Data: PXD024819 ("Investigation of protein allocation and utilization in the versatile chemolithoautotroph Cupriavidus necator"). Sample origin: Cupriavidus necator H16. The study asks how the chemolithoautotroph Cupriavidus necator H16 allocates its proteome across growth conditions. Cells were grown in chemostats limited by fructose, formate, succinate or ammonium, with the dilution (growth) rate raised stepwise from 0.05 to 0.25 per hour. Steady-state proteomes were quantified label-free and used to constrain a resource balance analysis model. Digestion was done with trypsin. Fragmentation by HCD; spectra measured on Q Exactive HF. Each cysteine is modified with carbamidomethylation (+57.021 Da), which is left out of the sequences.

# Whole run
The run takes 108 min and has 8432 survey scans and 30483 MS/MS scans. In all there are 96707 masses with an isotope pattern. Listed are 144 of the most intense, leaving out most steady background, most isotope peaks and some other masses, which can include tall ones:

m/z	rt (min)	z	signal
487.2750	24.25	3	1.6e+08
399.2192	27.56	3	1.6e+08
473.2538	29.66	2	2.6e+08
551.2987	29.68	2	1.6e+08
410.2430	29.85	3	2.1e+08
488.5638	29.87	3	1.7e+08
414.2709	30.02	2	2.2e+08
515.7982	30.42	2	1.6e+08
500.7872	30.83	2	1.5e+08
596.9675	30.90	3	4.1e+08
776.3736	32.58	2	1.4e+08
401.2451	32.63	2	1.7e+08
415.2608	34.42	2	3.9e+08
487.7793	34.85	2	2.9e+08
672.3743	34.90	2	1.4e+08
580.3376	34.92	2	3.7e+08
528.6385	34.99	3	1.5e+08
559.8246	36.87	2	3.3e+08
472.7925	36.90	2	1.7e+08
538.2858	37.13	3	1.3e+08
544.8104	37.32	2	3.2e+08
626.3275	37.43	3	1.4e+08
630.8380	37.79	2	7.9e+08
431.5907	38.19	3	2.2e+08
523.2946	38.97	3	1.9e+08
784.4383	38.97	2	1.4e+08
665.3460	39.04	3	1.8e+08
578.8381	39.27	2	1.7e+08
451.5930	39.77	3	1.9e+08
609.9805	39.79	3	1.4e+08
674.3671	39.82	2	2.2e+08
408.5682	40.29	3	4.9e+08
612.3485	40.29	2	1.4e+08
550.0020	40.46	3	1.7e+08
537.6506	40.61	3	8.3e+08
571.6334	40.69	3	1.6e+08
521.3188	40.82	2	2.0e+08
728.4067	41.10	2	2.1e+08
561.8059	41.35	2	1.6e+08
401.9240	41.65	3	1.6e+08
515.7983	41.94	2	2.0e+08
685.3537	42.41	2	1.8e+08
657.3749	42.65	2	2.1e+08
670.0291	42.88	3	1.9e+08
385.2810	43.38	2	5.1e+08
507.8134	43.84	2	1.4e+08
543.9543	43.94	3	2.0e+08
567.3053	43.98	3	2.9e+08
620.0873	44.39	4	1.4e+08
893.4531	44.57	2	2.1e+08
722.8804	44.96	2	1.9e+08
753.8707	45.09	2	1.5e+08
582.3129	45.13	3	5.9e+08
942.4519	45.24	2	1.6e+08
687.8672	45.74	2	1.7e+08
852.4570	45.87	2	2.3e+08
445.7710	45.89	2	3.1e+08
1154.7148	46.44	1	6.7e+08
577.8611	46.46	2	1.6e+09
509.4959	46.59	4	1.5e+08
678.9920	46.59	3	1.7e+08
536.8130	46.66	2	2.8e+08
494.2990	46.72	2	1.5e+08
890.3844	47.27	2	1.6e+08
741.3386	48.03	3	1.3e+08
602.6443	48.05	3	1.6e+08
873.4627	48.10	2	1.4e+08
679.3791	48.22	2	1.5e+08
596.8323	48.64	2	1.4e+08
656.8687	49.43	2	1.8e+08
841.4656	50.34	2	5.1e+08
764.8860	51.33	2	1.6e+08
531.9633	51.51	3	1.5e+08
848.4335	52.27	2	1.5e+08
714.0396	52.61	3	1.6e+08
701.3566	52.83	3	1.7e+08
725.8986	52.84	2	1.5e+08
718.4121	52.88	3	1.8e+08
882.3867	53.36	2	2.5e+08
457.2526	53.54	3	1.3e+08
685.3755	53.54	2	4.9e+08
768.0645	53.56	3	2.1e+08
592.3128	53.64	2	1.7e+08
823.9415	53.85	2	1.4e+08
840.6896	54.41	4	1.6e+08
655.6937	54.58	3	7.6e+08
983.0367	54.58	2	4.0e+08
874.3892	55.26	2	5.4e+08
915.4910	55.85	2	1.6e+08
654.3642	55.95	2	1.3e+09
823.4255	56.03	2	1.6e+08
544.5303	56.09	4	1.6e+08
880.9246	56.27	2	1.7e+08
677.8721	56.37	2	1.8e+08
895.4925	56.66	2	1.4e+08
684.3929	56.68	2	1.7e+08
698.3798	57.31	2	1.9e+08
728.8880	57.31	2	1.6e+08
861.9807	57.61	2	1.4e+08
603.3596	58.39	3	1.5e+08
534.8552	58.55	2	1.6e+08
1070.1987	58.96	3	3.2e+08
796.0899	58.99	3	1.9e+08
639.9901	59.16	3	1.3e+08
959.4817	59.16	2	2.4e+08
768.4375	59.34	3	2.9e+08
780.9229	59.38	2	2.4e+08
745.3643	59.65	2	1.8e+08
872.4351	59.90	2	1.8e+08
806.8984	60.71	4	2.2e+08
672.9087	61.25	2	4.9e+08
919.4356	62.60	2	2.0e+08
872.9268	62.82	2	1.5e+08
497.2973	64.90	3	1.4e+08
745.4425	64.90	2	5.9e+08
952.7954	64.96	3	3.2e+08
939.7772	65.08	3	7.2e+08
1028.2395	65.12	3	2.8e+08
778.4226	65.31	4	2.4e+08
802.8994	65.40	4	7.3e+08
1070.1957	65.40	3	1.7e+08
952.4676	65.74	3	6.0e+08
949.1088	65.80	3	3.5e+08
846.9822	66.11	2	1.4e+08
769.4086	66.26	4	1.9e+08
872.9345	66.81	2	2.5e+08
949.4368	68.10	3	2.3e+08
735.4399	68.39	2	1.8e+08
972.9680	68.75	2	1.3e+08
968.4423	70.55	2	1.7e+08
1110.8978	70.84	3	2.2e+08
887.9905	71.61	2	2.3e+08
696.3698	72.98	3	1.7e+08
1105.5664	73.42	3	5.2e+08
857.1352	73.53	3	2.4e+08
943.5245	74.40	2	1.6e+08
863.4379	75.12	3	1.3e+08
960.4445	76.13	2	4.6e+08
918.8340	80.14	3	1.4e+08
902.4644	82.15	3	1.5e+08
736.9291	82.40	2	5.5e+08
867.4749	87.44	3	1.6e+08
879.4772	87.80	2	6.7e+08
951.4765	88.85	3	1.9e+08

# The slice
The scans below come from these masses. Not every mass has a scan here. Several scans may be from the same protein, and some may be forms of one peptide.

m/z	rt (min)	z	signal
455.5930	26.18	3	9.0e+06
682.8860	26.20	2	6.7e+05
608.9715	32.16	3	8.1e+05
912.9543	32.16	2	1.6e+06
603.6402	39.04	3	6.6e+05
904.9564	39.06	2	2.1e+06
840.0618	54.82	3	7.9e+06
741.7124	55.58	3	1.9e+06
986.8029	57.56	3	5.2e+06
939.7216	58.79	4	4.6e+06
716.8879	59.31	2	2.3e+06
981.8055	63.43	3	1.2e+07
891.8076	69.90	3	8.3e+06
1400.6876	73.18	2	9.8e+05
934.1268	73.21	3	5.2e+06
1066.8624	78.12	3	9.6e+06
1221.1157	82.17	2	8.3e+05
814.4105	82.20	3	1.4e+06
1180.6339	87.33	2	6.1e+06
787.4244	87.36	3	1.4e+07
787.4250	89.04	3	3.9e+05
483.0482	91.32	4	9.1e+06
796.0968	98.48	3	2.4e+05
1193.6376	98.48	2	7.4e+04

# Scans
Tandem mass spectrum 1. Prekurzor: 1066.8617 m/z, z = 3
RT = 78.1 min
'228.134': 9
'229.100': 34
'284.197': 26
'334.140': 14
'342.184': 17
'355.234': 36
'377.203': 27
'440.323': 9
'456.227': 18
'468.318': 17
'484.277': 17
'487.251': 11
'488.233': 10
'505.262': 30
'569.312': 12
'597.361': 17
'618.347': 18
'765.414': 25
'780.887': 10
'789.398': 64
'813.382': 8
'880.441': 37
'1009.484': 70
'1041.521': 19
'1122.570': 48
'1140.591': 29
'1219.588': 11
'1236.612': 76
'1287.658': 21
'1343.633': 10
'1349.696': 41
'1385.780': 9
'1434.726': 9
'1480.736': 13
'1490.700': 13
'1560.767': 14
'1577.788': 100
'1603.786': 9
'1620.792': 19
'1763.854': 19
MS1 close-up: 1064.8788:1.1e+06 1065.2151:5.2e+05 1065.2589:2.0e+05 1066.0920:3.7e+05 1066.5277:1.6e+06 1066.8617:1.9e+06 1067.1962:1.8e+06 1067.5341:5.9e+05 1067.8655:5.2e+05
Peptide call: GLIALESQGGDVFFGEPMLNLEDFIQTEK as its M+1 isotope
Estimated confidence: secure, 99%
Competing matches: none
Source protein: DUF853 domain-containing protein (H16_A0917, Q0KD58)
Peak identities: 1577.788 (y13), 1236.612 (y10), 1009.484 (y8), 789.398 (y13^2), 1122.570 (y9), 1349.696 (y11), 880.441 (y7), 355.234 (b4), 229.100 (int(PM)), 505.262 (y4), 1140.591 (b12), 377.203 (y3), 284.197 (b3), 765.414 (y6), 1287.658 (b13), 1041.521 (b11), 1620.792 (b16), 1763.854 (y15), 618.347 (y5), 456.227 (int(PMLN)), 597.361 (b6), 342.184 (int(PML)), 468.318 (b5), 334.140 (int(FGE)), 1560.767 (y13-NH3), 1480.736 (y12), 569.312 (int(PMLNL)), 487.251 (y4-H2O), 1219.588 (y10-NH3), 780.887 (y13-NH3^2), 488.233 (y4-NH3), 228.134 (int(LN)), 1434.726 (b14), 440.323 (a5)

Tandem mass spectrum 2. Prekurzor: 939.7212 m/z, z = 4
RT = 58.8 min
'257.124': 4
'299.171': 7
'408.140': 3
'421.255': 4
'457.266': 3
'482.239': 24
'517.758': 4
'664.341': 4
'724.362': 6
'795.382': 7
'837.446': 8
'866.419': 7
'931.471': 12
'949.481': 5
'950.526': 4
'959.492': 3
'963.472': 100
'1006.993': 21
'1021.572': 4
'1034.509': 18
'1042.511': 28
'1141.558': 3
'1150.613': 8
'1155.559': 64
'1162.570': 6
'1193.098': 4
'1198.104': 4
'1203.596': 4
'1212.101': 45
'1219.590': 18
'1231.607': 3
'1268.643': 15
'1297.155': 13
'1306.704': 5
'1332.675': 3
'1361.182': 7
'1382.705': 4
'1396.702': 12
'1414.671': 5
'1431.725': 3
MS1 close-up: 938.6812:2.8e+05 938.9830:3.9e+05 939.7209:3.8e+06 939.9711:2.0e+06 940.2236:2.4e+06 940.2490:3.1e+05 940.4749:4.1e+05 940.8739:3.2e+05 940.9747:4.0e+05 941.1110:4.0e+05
Peptide call: ALEESLREEELDDRLVDAPEILGQAPAMQDVFR as its M+1 isotope
Estimated confidence: probable, 90%
Competing matches: none
Source protein: DNA-binding transcriptional regulator NtrC (ntrC, Q0K993)
Peak identities: 963.472 (y8), 1155.559 (b20^2), 1212.101 (b21^2), 1042.511 (b18^2), 482.239 (y8^2), 1006.993 (b17^2), 1034.509 (y9), 1219.590 (y11), 1268.643 (b22^2), 1297.155 (b23^2), 1396.702 (b25^2), 931.471 (b25^3), 1361.182 (b24^2), 795.382 (y6), 866.419 (y7), 299.171 (int(LGQ)), 1162.570 (y10), 1414.671 (b12), 949.481 (b16^2), 664.341 (y5), 1203.596 (b21-NH3^2), 517.758 (y9^2), 421.255 (y3), 257.124 (int(GQA)), 1332.675 (y12)

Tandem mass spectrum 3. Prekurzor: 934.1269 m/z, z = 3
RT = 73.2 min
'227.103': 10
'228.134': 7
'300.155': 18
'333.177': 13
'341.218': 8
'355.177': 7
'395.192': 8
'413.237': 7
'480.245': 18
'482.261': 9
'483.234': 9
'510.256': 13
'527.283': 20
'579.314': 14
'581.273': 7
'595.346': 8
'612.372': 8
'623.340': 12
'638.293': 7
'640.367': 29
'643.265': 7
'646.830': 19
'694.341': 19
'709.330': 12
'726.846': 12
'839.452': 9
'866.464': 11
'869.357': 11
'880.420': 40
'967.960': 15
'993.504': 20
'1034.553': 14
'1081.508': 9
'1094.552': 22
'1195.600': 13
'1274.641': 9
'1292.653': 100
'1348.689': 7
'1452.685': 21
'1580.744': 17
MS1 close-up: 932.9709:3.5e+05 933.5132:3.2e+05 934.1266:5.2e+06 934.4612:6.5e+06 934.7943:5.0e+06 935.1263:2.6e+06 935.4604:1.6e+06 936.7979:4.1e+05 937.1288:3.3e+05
Peptide call: LADLNLPEPAWGACPTTLWDVFGEK
Estimated confidence: secure, 99%
Competing matches: none
Source protein: DUF853 domain-containing protein (H16_A0917, Q0KD58)
Peak identities: 1292.653 (y11), 880.420 (y7), 640.367 (b6), 1094.552 (y9), 1452.685 (y12), 993.504 (y8), 527.283 (b5), 694.341 (y6), 646.830 (y11^2), 480.245 (y4), 300.155 (b3), 1580.744 (y14), 967.960 (y17^2), 579.314 (y5), 1034.553 (b10), 1195.600 (y10), 510.256 (b5-NH3), 333.177 (y3), 623.340 (b6-NH3), 726.846 (y12^2), 866.464 (b8), 227.103 (int(PE)), 1274.641 (y11-H2O), 483.234 (int(PAWGA)), 395.192 (int(PEPA)), 341.218 (int(LNL)), 612.372 (a6), 413.237 (b4), 228.134 (int(LN)), 638.293 (int(PEPAWG)), 643.265 (int(PAWGAC)), 1348.689 (b13), 581.273 (int(PEPAW)), 355.177 (int(PAW))

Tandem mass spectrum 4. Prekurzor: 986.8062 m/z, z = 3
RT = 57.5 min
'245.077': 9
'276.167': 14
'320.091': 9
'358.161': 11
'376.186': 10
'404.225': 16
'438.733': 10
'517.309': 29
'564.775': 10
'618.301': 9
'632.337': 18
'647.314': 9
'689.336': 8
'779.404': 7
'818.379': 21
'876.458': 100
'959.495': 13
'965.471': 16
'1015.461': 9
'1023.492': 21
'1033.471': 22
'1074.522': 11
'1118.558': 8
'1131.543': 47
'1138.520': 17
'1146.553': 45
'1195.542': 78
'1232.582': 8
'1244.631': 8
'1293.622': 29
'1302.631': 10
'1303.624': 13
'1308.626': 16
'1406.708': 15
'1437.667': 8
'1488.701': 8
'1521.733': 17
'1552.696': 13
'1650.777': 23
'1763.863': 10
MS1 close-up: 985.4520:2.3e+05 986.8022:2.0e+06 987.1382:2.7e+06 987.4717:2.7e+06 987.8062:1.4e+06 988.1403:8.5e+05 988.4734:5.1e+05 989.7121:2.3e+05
Peptide call: GRFEQAEGGTLFLDEIGDM[+15.9949]PFDLQTR
Estimated confidence: secure, 99%
Competing matches: none
Source protein: DNA-binding transcriptional regulator NtrC (ntrC, Q0K993)
Peak identities: 876.458 (y7), 1195.542 (y10), 1131.543 (y10-CH4SO), 1146.553 (b11), 517.309 (y4), 1293.622 (b12), 1650.777 (b15), 1033.471 (b10), 1023.492 (y8), 818.379 (b7), 632.337 (y5), 1138.520 (y9), 1521.733 (b14), 965.471 (p-CH4SO^3), 404.225 (y3), 1308.626 (y11), 1406.708 (b13), 276.167 (y2), 959.495 (y8-CH4SO), 1552.696 (y13), 1074.522 (y9-CH4SO), 358.161 (int(LDE)), 438.733 (y7^2), 1763.863 (b16), 376.186 (int(FLD)), 564.775 (b11-H2O^2), 1015.461 (b10-H2O), 618.301 (b5), 245.077 (int(DE)), 647.314 (b12^2), 320.091 (int(GDM[+15.9949])), 1244.631 (y11-CH4SO), 1488.701 (y13-CH4SO), 689.336 (b6), 1118.558 (a11), 1437.667 (y12), 779.404 (y6)

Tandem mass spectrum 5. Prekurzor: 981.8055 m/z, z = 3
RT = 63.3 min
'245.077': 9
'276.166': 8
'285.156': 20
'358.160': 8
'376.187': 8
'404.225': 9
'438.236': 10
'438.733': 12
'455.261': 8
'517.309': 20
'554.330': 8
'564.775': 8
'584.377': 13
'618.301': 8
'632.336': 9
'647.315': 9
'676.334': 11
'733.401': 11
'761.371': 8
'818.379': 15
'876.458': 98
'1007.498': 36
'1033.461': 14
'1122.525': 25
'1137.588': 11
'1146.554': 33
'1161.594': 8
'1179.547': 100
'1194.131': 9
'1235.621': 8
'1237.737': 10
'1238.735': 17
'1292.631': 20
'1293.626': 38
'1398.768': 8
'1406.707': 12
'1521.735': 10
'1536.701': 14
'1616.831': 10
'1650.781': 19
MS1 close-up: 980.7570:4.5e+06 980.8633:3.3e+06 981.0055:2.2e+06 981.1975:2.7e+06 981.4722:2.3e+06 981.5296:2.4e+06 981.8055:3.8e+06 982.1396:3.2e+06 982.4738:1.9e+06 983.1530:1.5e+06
Peptide call: GRFEQAEGGTLFLDEIGDMPFDLQTR as its M+1 isotope
Estimated confidence: secure, 99%
Competing matches: none
Source protein: DNA-binding transcriptional regulator NtrC (ntrC, Q0K993)
Peak identities: 1179.547 (y10), 876.458 (y7), 1293.626 (b12), 1007.498 (y8), 1146.554 (b11), 1122.525 (y9), 1292.631 (y11), 517.309 (y4), 1650.781 (b15), 818.379 (b7), 1536.701 (y13), 1033.461 (b10), 1406.707 (b13), 438.733 (y7^2), 1521.735 (b14), 245.077 (int(DE)), 404.225 (y3), 632.336 (y5), 647.315 (b12^2), 564.775 (b11-H2O^2), 376.187 (int(FLD)), 358.160 (int(LDE)), 761.371 (b14^2), 276.166 (y2), 618.301 (b5)

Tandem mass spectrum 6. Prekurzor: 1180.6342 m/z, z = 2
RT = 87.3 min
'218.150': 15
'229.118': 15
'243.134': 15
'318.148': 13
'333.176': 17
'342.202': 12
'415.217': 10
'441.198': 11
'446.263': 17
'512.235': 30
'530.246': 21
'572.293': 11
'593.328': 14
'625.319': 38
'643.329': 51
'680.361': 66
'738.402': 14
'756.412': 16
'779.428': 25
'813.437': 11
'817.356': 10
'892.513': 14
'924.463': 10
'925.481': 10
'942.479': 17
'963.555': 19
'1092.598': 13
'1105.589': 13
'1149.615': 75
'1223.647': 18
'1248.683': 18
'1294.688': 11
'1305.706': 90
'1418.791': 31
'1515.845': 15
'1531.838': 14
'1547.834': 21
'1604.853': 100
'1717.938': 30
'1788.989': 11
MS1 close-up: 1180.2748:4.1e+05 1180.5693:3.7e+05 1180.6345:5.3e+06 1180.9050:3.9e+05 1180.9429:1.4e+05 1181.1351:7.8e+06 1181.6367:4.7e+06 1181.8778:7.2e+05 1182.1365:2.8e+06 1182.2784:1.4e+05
Peptide call: LDLETAIGELGVGEALVSFLDAK
Estimated confidence: secure, 99%
Competing matches: none
Source protein: DUF853 domain-containing protein (H16_A0917, Q0KD58)
Peak identities: 1604.853 (y16), 1305.706 (y13), 1149.615 (y11), 680.361 (y6), 643.329 (b6), 625.319 (b6-H2O), 1418.791 (y14), 1717.938 (y17), 779.428 (y7), 1547.834 (y15), 963.555 (y9), 1248.683 (y12), 942.479 (b9), 333.176 (y3), 446.263 (y4), 756.412 (b7), 243.134 (int(LE)), 218.150 (y2), 229.118 (b2), 593.328 (y5), 892.513 (y8), 738.402 (b7-H2O), 1092.598 (y10), 342.202 (b3), 1788.989 (y18), 813.437 (b8), 572.293 (b5), 924.463 (b9-H2O), 415.217 (int(LETA))

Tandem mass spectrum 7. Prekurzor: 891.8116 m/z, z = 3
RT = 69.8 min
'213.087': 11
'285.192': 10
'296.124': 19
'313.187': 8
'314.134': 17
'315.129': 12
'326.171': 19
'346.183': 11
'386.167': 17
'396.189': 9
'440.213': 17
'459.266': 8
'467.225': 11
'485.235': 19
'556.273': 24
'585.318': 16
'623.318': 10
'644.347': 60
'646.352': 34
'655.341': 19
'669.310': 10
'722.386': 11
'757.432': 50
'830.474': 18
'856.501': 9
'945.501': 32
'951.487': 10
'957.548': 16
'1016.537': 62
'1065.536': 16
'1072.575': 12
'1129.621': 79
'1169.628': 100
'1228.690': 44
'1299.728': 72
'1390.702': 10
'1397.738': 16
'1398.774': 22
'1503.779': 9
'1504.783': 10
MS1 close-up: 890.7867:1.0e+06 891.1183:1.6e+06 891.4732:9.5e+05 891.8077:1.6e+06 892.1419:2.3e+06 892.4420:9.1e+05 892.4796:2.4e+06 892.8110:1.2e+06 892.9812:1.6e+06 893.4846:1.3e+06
Peptide call: GVGVYFVTQNPIDIPDTVLGQLGNR as its M+1 isotope
Estimated confidence: secure, 99%
Competing matches: none
Source protein: DUF853 domain-containing protein (H16_A0917, Q0KD58)
Peak identities: 1169.628 (y11), 1016.537 (y19-H2O^2), 644.347 (y6), 757.432 (y7), 326.171 (int(PID)), 296.124 (int(PDT-H2O)), 440.213 (int(NPID)), 314.134 (int(PDT)), 1397.738 (y13), 957.548 (y9), 585.318 (y11^2), 1065.536 (b10), 1072.575 (y10), 467.225 (int(GVYF)), 213.087 (int(PD)), 346.183 (y3), 722.386 (b7), 951.487 (b9), 623.318 (b6), 285.192 (a4), 1504.783 (b14+i), 1390.702 (b13), 856.501 (y8), 1503.779 (b14), 459.266 (y4), 313.187 (b4)

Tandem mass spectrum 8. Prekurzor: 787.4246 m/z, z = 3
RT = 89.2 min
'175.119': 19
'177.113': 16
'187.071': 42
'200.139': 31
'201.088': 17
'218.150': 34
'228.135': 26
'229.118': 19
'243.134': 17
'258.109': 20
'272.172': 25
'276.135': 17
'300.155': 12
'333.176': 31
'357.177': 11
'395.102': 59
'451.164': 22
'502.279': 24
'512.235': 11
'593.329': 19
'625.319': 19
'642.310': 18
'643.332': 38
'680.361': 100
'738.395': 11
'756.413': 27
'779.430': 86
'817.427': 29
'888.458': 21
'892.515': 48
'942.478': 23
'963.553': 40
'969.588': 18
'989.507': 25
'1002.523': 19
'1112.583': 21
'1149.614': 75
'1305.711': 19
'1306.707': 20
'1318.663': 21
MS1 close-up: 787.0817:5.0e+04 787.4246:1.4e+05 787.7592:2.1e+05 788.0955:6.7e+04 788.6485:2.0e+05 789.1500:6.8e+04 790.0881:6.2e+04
The same neutral mass as scan 6, at another charge, but 2 min later. Recurring here: scan 6's y3, y5, y6, y7, y8, y9, y11 and y13.
Peptide call: LDLETAIGELGVGEALVSFLDAK
Estimated confidence: secure, 99%
Competing matches: none
Source protein: DUF853 domain-containing protein (H16_A0917, Q0KD58)
Peak identities: 680.361 (y6), 779.430 (y7), 1149.614 (y11), 892.515 (y8), 187.071 (int(GE)), 963.553 (y9), 643.332 (b6), 218.150 (y2), 333.176 (y3), 200.139 (y2-H2O), 756.413 (b7), 942.478 (b9), 1112.583 (b11), 258.109 (int(GEA)), 1306.707 (y13+i), 593.329 (y5), 229.118 (b2), 1305.711 (y13), 625.319 (b6-H2O), 201.088 (int(EA)), 243.134 (int(LE)), 300.155 (int(IGE)), 357.177 (int(GELG))

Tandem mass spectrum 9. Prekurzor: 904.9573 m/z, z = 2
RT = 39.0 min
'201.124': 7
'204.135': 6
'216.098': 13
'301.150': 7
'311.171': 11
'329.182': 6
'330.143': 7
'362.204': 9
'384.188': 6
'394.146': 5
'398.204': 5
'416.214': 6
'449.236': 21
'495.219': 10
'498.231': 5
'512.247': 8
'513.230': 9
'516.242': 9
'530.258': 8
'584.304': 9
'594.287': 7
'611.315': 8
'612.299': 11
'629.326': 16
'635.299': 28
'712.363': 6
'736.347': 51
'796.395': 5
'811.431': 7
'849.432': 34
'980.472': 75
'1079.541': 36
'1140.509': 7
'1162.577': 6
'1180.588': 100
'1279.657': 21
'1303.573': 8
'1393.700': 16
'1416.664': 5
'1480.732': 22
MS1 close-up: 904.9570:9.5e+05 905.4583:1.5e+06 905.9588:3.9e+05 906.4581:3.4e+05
Peptide call: LSQSNVTVMITGESGTGK
Estimated confidence: secure, 99%
Competing matches: none
Source protein: DNA-binding transcriptional regulator NtrC (ntrC, Q0K993)
Peak identities: 1180.588 (y12), 980.472 (y10), 736.347 (y8), 1079.541 (y11), 849.432 (y9), 635.299 (y7), 1480.732 (y15), 449.236 (y5), 1279.657 (y13), 629.326 (b6), 1393.700 (y14), 216.098 (int(SQ)), 311.171 (b3-H2O), 612.299 (b6-NH3), 513.230 (b5-NH3), 362.204 (y4), 530.258 (b5), 611.315 (b6-H2O), 512.247 (b5-H2O), 301.150 (int(SNV)), 811.431 (b8-H2O), 201.124 (b2), 330.143 (int(QSN)), 204.135 (y2), 329.182 (b3), 1162.577 (y12-H2O), 416.214 (b4), 712.363 (b7-H2O), 398.204 (b4-H2O)

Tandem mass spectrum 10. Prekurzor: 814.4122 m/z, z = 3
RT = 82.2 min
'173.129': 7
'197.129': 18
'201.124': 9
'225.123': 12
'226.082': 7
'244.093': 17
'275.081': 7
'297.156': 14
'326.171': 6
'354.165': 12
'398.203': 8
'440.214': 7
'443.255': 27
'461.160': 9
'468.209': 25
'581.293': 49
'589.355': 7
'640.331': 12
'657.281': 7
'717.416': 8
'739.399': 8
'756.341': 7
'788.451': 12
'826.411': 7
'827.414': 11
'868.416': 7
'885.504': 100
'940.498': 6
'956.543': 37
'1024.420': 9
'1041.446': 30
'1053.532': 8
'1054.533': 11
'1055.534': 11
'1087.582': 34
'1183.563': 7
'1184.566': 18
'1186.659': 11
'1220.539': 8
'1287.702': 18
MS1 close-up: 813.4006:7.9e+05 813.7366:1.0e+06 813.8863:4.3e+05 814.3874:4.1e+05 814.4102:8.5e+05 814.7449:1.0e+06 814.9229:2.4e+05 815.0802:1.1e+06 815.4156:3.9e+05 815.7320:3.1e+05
Peptide call: [-17.0265]-QLENLCNWLTVMAPAQTIEVK
Estimated confidence: secure, 99%
Competing matches: none
Source protein: DNA-binding transcriptional regulator NtrC (ntrC, Q0K993)
Peak identities: 885.504 (y8), 581.293 (b5), 956.543 (y9), 1087.582 (y10), 1041.446 (b8), 443.255 (y8^2), 468.209 (b4), 197.129 (a2), 1287.702 (y12), 244.093 (int(EN)), 297.156 (int(PAQ)), 225.123 (b2), 354.165 (b3), 788.451 (y7), 640.331 (int(PAQTIE)), 1186.659 (y11), 461.160 (int(CNW)), 201.124 (int(TV)), 1024.420 (b8-NH3), 398.203 (int(PAQT)), 717.416 (y6), 226.082 (int(EN-H2O)), 589.355 (y5), 440.214 (a4), 275.081 (int(CN)), 173.129 (int(TV-CO)), 326.171 (a3)

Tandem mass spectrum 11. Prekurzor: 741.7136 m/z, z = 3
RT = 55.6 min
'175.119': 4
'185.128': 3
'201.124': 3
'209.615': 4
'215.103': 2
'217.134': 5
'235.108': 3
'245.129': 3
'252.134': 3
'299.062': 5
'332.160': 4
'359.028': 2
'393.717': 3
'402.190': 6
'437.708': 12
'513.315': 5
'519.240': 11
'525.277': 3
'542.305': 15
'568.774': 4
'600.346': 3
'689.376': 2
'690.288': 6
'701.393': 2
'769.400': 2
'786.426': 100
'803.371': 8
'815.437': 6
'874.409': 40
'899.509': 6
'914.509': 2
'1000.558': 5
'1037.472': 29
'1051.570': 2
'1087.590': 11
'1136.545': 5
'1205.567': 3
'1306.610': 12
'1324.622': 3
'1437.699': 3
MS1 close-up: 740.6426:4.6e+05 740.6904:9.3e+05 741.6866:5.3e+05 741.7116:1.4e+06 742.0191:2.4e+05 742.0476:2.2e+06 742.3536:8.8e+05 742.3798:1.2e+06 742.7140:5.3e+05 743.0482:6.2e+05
Peptide call: RMSDEALAYVSTLPFPGNVR
Estimated confidence: secure, 99%
Competing matches: none
Source protein: DNA-binding transcriptional regulator NtrC (ntrC, Q0K993)
Peak identities: 786.426 (y7), 874.409 (b8), 1037.472 (b9), 542.305 (y5), 437.708 (b8^2), 1306.610 (b12-H2O), 519.240 (b9^2), 1087.590 (y10), 803.371 (b7), 899.509 (y8), 690.288 (b6), 402.190 (b7^2), 1000.558 (y9), 217.134 (int(PF-CO)), 1136.545 (b10), 568.774 (b10^2), 175.119 (y1), 525.277 (y5-NH3), 245.129 (int(PF)), 393.717 (y7^2), 1437.699 (b13), 235.108 (int(AY)), 1324.622 (b12), 185.128 (int(AL)), 1205.567 (b11-H2O), 769.400 (y7-NH3), 689.376 (y6)
Looks chimeric with: VDEPTLTMNFCVNTSPLAGR/3 at m/z 741.36, with 215.103 (b2), 513.315 (y5), 600.346 (y6), 701.393 (y7), 815.437 (y8), 914.509 (y9)

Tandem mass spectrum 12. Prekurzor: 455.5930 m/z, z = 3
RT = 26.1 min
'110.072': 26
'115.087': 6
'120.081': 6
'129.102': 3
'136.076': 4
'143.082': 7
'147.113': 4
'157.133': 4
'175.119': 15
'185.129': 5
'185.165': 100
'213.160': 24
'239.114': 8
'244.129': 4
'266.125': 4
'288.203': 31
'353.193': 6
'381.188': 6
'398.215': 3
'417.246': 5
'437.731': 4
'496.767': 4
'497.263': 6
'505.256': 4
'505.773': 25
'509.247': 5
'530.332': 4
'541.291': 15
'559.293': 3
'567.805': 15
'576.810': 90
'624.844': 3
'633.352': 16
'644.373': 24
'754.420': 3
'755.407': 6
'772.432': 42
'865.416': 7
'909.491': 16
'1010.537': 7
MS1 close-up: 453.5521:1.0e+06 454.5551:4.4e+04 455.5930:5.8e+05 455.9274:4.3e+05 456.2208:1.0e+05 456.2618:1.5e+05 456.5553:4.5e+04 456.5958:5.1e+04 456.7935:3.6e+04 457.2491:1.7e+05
Peptide call: VIAATHQNLELR
Estimated confidence: secure, 99%
Competing matches: none
Source protein: DNA-binding transcriptional regulator NtrC (ntrC, Q0K993)
Peak identities: 185.165 (a2), 576.810 (y10^2), 772.432 (y6), 288.203 (y2), 110.072 (immonium H), 505.773 (y8^2), 213.160 (b2), 644.373 (y5), 909.491 (y7), 633.352 (y11^2), 175.119 (y1), 541.291 (y9^2), 567.805 (y10-H2O^2), 239.114 (int(TH)), 1010.537 (y8), 143.082 (int(AA)), 755.407 (y6-NH3), 381.188 (int(AATH)), 115.087 (int(AA-CO)), 497.263 (y8-NH3^2), 417.246 (y3), 185.129 (int(IA)), 157.133 (int(IA-CO)), 530.332 (y4), 266.125 (int(HQ)), 496.767 (y8-H2O^2), 244.129 (int(AAT)), 624.844 (y11-NH3^2), 754.420 (y6-H2O)

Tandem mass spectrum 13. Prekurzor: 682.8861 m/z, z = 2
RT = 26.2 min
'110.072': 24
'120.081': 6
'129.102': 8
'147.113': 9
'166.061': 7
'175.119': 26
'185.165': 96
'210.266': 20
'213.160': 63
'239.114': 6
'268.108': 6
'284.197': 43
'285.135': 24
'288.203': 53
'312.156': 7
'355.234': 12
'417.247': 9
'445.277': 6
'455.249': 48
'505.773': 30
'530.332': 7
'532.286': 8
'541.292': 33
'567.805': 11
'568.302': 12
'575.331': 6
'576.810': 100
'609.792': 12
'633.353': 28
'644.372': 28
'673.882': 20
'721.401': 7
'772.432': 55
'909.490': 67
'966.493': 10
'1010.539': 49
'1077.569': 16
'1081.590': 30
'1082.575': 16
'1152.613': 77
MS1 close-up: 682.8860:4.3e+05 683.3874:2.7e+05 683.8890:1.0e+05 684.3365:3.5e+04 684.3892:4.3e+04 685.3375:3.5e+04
Same neutral mass as scan 12, in a different charge state and at about the same time. Shared peaks include that scan's y5, y6, y7, y8, y8^2, y9^2, y10^2 and y11^2.
Peptide call: VIAATHQNLELR
Estimated confidence: secure, 99%
Competing matches: none
Source protein: DNA-binding transcriptional regulator NtrC (ntrC, Q0K993)
Peak identities: 576.810 (y10^2), 185.165 (a2), 1152.613 (y10), 909.490 (y7), 213.160 (b2), 772.432 (y6), 288.203 (y2), 1010.539 (y8), 455.249 (y7^2), 284.197 (b3), 541.292 (y9^2), 505.773 (y8^2), 644.372 (y5), 633.353 (y11^2), 175.119 (y1), 110.072 (immonium H), 673.882 (p-H2O^2), 1077.569 (b10), 355.234 (b4), 568.302 (y10-NH3^2), 567.805 (y10-H2O^2), 417.247 (y3), 532.286 (y9-H2O^2), 721.401 (b7), 530.332 (y4), 239.114 (int(TH)), 575.331 (b6-H2O)

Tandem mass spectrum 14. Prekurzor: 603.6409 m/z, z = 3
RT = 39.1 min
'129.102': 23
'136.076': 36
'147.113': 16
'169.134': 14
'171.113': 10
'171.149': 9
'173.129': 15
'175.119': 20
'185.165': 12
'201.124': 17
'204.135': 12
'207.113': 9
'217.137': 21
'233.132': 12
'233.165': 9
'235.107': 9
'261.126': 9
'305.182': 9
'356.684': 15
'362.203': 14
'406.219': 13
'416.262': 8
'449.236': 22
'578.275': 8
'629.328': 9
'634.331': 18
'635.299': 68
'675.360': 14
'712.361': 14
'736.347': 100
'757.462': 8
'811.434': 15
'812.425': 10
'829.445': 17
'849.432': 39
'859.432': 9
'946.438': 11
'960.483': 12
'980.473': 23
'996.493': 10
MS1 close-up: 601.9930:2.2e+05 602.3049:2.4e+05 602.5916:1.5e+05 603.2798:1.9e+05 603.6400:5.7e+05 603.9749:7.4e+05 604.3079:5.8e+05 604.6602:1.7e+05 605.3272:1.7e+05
Same neutral mass as scan 9, at another charge and at about the same time. The peaks in common include scan 9's b6, y2, y4, y5, y7, y8, y9 and y10.
Peptide call: LSQSNVTVMITGESGTGK
Estimated confidence: secure, 99%
Competing matches: none
Source protein: DNA-binding transcriptional regulator NtrC (ntrC, Q0K993)
Peak identities: 736.347 (y8), 635.299 (y7), 849.432 (y9), 980.473 (y10), 129.102 (y1-H2O), 449.236 (y5), 201.124 (b2), 829.445 (b8), 147.113 (y1), 173.129 (a2), 811.434 (b8-H2O), 712.361 (b7-H2O), 362.203 (y4), 960.483 (b9), 204.135 (y2), 305.182 (y3), 629.328 (b6), 578.275 (y6)

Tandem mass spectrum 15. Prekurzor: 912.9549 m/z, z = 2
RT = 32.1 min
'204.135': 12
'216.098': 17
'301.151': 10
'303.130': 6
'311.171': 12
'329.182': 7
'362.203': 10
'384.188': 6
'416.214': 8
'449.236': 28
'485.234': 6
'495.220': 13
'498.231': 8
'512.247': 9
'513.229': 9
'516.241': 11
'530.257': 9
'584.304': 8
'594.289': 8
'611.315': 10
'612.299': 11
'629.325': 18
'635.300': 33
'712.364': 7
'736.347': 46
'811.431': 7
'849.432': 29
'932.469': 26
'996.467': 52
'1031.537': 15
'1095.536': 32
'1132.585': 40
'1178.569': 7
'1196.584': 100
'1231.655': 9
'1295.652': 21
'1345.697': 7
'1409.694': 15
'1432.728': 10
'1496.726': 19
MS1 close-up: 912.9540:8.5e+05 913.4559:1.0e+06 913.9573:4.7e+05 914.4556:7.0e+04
Relative to scan 14, the neutral mass is about 15.99 Da heavier. The peaks in common include scan 14's b6, y2, y4, y5, y7, y8 and y9. Shifted by that mass: that scan's y10 to 996.467.
Peptide call: LSQSNVTVM[+15.9949]ITGESGTGK
Estimated confidence: secure, 99%
Competing matches: none
Source protein: DNA-binding transcriptional regulator NtrC (ntrC, Q0K993)
Peak identities: 1196.584 (y12), 996.467 (y10), 736.347 (y8), 1132.585 (y12-CH4SO), 635.300 (y7), 1095.536 (y11), 849.432 (y9), 449.236 (y5), 932.469 (y10-CH4SO), 1295.652 (y13), 1496.726 (y15), 629.325 (b6), 216.098 (int(SQ)), 1409.694 (y14), 1031.537 (y11-CH4SO), 311.171 (b3-H2O), 204.135 (y2), 612.299 (b6-NH3), 611.315 (b6-H2O), 362.203 (y4), 1432.728 (y15-CH4SO), 301.151 (int(SNV)), 513.229 (b5-NH3), 530.257 (b5), 1231.655 (y13-CH4SO), 512.247 (b5-H2O), 416.214 (b4), 811.431 (b8-H2O), 1178.569 (y12-H2O), 329.182 (b3), 1345.697 (y14-CH4SO), 712.364 (b7-H2O), 303.130 (int(SQS))

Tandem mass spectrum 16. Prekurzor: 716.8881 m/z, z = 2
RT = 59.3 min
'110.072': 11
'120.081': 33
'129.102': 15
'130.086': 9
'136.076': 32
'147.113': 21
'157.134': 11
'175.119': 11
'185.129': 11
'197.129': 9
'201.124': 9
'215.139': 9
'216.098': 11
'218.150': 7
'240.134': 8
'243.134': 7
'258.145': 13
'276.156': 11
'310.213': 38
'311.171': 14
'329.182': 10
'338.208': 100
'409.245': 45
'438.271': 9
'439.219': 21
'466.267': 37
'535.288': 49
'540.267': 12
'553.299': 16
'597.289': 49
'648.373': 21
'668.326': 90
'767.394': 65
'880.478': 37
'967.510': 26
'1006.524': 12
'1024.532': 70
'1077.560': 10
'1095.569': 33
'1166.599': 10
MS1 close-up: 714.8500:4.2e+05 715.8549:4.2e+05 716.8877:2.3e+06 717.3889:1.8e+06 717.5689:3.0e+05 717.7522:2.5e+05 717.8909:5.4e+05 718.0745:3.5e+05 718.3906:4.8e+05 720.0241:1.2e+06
Peptide call: [-17.0265]-QLIAGSLVAGTYEK
Estimated confidence: secure, 99%
Competing matches: none
Source protein: DUF853 domain-containing protein (H16_A0917, Q0KD58)
Peak identities: 338.208 (b3), 668.326 (y6), 1024.532 (y10), 767.394 (y7), 535.288 (b6-H2O), 597.289 (y5), 409.245 (b4), 310.213 (a3), 880.478 (y8), 466.267 (b5), 1095.569 (y11), 136.076 (immonium Y), 967.510 (y9), 439.219 (y3), 147.113 (y1), 648.373 (b7-H2O), 553.299 (b6), 129.102 (y1-H2O), 258.145 (y2-H2O), 540.267 (y4), 1006.524 (y10-H2O), 276.156 (y2), 157.134 (int(IA-CO)), 216.098 (int(AGS)), 185.129 (int(IA)), 1077.560 (y11-H2O), 329.182 (int(IAGS)), 201.124 (int(SL)), 197.129 (a2), 130.086 (y1-NH3), 438.271 (a5)

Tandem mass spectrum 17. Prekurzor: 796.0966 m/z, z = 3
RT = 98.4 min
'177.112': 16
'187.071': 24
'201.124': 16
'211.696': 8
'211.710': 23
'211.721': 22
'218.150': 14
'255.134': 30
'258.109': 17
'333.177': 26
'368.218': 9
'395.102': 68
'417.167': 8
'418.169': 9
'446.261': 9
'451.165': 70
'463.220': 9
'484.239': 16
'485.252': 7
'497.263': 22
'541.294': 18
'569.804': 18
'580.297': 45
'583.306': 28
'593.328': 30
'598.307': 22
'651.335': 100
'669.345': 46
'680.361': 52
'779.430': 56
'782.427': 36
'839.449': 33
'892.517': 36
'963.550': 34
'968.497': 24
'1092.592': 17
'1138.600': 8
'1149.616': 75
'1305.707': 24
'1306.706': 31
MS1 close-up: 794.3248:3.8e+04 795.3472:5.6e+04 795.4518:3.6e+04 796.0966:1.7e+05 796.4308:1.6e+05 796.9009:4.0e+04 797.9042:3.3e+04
Compared with scan 6, this peptide measures about 26.01 Da heavier. Shared peaks include that scan's y5, y6, y7, y8, y9, y10, y11 and y13. Shifted by that mass: scan 6's b2 to 255.134, b3 to 368.218, b5 to 598.307, b6 to 669.345, b7 to 782.427.
Peptide call: [+26.0157]-LDLETAIGELGVGEALVSFLDAK
Estimated confidence: probable, 90%
Competing matches: none
Source protein: DUF853 domain-containing protein (H16_A0917, Q0KD58)
Peak identities: 651.335 (b6-H2O), 1149.616 (y11), 779.430 (y7), 680.361 (y6), 669.345 (b6), 580.297 (b5-H2O), 892.517 (y8), 782.427 (b7), 963.550 (y9), 839.449 (b8), 1306.706 (y13+i), 593.328 (y5), 255.134 (b2), 333.177 (y3), 968.497 (b9), 1305.707 (y13), 187.071 (int(GE)), 598.307 (b5), 497.263 (b4), 258.109 (int(GEA)), 1092.592 (y10), 201.124 (y2-NH3), 218.150 (y2), 446.261 (y4), 463.220 (int(SFLD)), 368.218 (b3), 1138.600 (b11)

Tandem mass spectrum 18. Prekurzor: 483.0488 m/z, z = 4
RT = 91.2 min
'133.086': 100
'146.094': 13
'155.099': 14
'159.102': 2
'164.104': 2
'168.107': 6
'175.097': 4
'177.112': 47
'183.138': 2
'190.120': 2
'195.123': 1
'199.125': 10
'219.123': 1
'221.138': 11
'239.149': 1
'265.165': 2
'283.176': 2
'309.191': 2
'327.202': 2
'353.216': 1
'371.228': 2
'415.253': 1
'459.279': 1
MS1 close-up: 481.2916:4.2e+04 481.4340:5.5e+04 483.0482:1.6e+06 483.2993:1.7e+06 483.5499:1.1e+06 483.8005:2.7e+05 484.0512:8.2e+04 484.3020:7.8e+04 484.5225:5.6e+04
Peptide call: not identified

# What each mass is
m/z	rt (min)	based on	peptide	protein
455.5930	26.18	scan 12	VIAATHQNLELR	ntrC
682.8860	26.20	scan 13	VIAATHQNLELR	ntrC
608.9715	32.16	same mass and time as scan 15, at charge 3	LSQSNVTVM[+15.9949]ITGESGTGK	ntrC
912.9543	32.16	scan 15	LSQSNVTVM[+15.9949]ITGESGTGK	ntrC
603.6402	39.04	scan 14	LSQSNVTVMITGESGTGK	ntrC
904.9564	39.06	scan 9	LSQSNVTVMITGESGTGK	ntrC
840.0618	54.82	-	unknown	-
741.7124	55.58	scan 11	RMSDEALAYVSTLPFPGNVR	ntrC
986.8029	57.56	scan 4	GRFEQAEGGTLFLDEIGDM[+15.9949]PFDLQTR	ntrC
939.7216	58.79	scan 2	ALEESLREEELDDRLVDAPEILGQAPAMQDVFR as its M+1 isotope	ntrC
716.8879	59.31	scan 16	[-17.0265]-QLIAGSLVAGTYEK	DUF853 domain-containing protein (Q0KD58)
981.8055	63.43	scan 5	GRFEQAEGGTLFLDEIGDMPFDLQTR as its M+1 isotope	ntrC
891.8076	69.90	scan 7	GVGVYFVTQNPIDIPDTVLGQLGNR as its M+1 isotope	DUF853 domain-containing protein (Q0KD58)
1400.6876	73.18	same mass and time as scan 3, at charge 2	LADLNLPEPAWGACPTTLWDVFGEK	DUF853 domain-containing protein (Q0KD58)
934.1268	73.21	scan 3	LADLNLPEPAWGACPTTLWDVFGEK	DUF853 domain-containing protein (Q0KD58)
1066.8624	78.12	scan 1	GLIALESQGGDVFFGEPMLNLEDFIQTEK as its M+1 isotope	DUF853 domain-containing protein (Q0KD58)
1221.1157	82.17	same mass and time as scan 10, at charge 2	[-17.0265]-QLENLCNWLTVMAPAQTIEVK	ntrC
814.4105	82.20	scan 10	[-17.0265]-QLENLCNWLTVMAPAQTIEVK	ntrC
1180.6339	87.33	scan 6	LDLETAIGELGVGEALVSFLDAK	DUF853 domain-containing protein (Q0KD58)
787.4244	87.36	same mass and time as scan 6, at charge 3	LDLETAIGELGVGEALVSFLDAK	DUF853 domain-containing protein (Q0KD58)
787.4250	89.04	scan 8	LDLETAIGELGVGEALVSFLDAK	DUF853 domain-containing protein (Q0KD58)
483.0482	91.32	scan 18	unknown	-
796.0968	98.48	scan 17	[+26.0157]-LDLETAIGELGVGEALVSFLDAK	DUF853 domain-containing protein (Q0KD58)
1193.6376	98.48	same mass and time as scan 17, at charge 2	[+26.0157]-LDLETAIGELGVGEALVSFLDAK	DUF853 domain-containing protein (Q0KD58)

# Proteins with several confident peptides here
- Scans 1, 3, 6, 7, 8, 16 and 17: 5 peptides of DUF853 domain-containing protein (H16_A0917, Q0KD58). These scans cover residues 80-104, 186-214, 293-317, 346-368 and 396-409 of its 508 residues.
- Scans 2, 4, 5, 9, 10, 11, 12, 13, 14 and 15: 6 peptides of DNA-binding transcriptional regulator NtrC (ntrC, Q0K993). These scans cover residues 116-148, 153-170, 222-247, 272-283 and 335-375 of its 515 residues.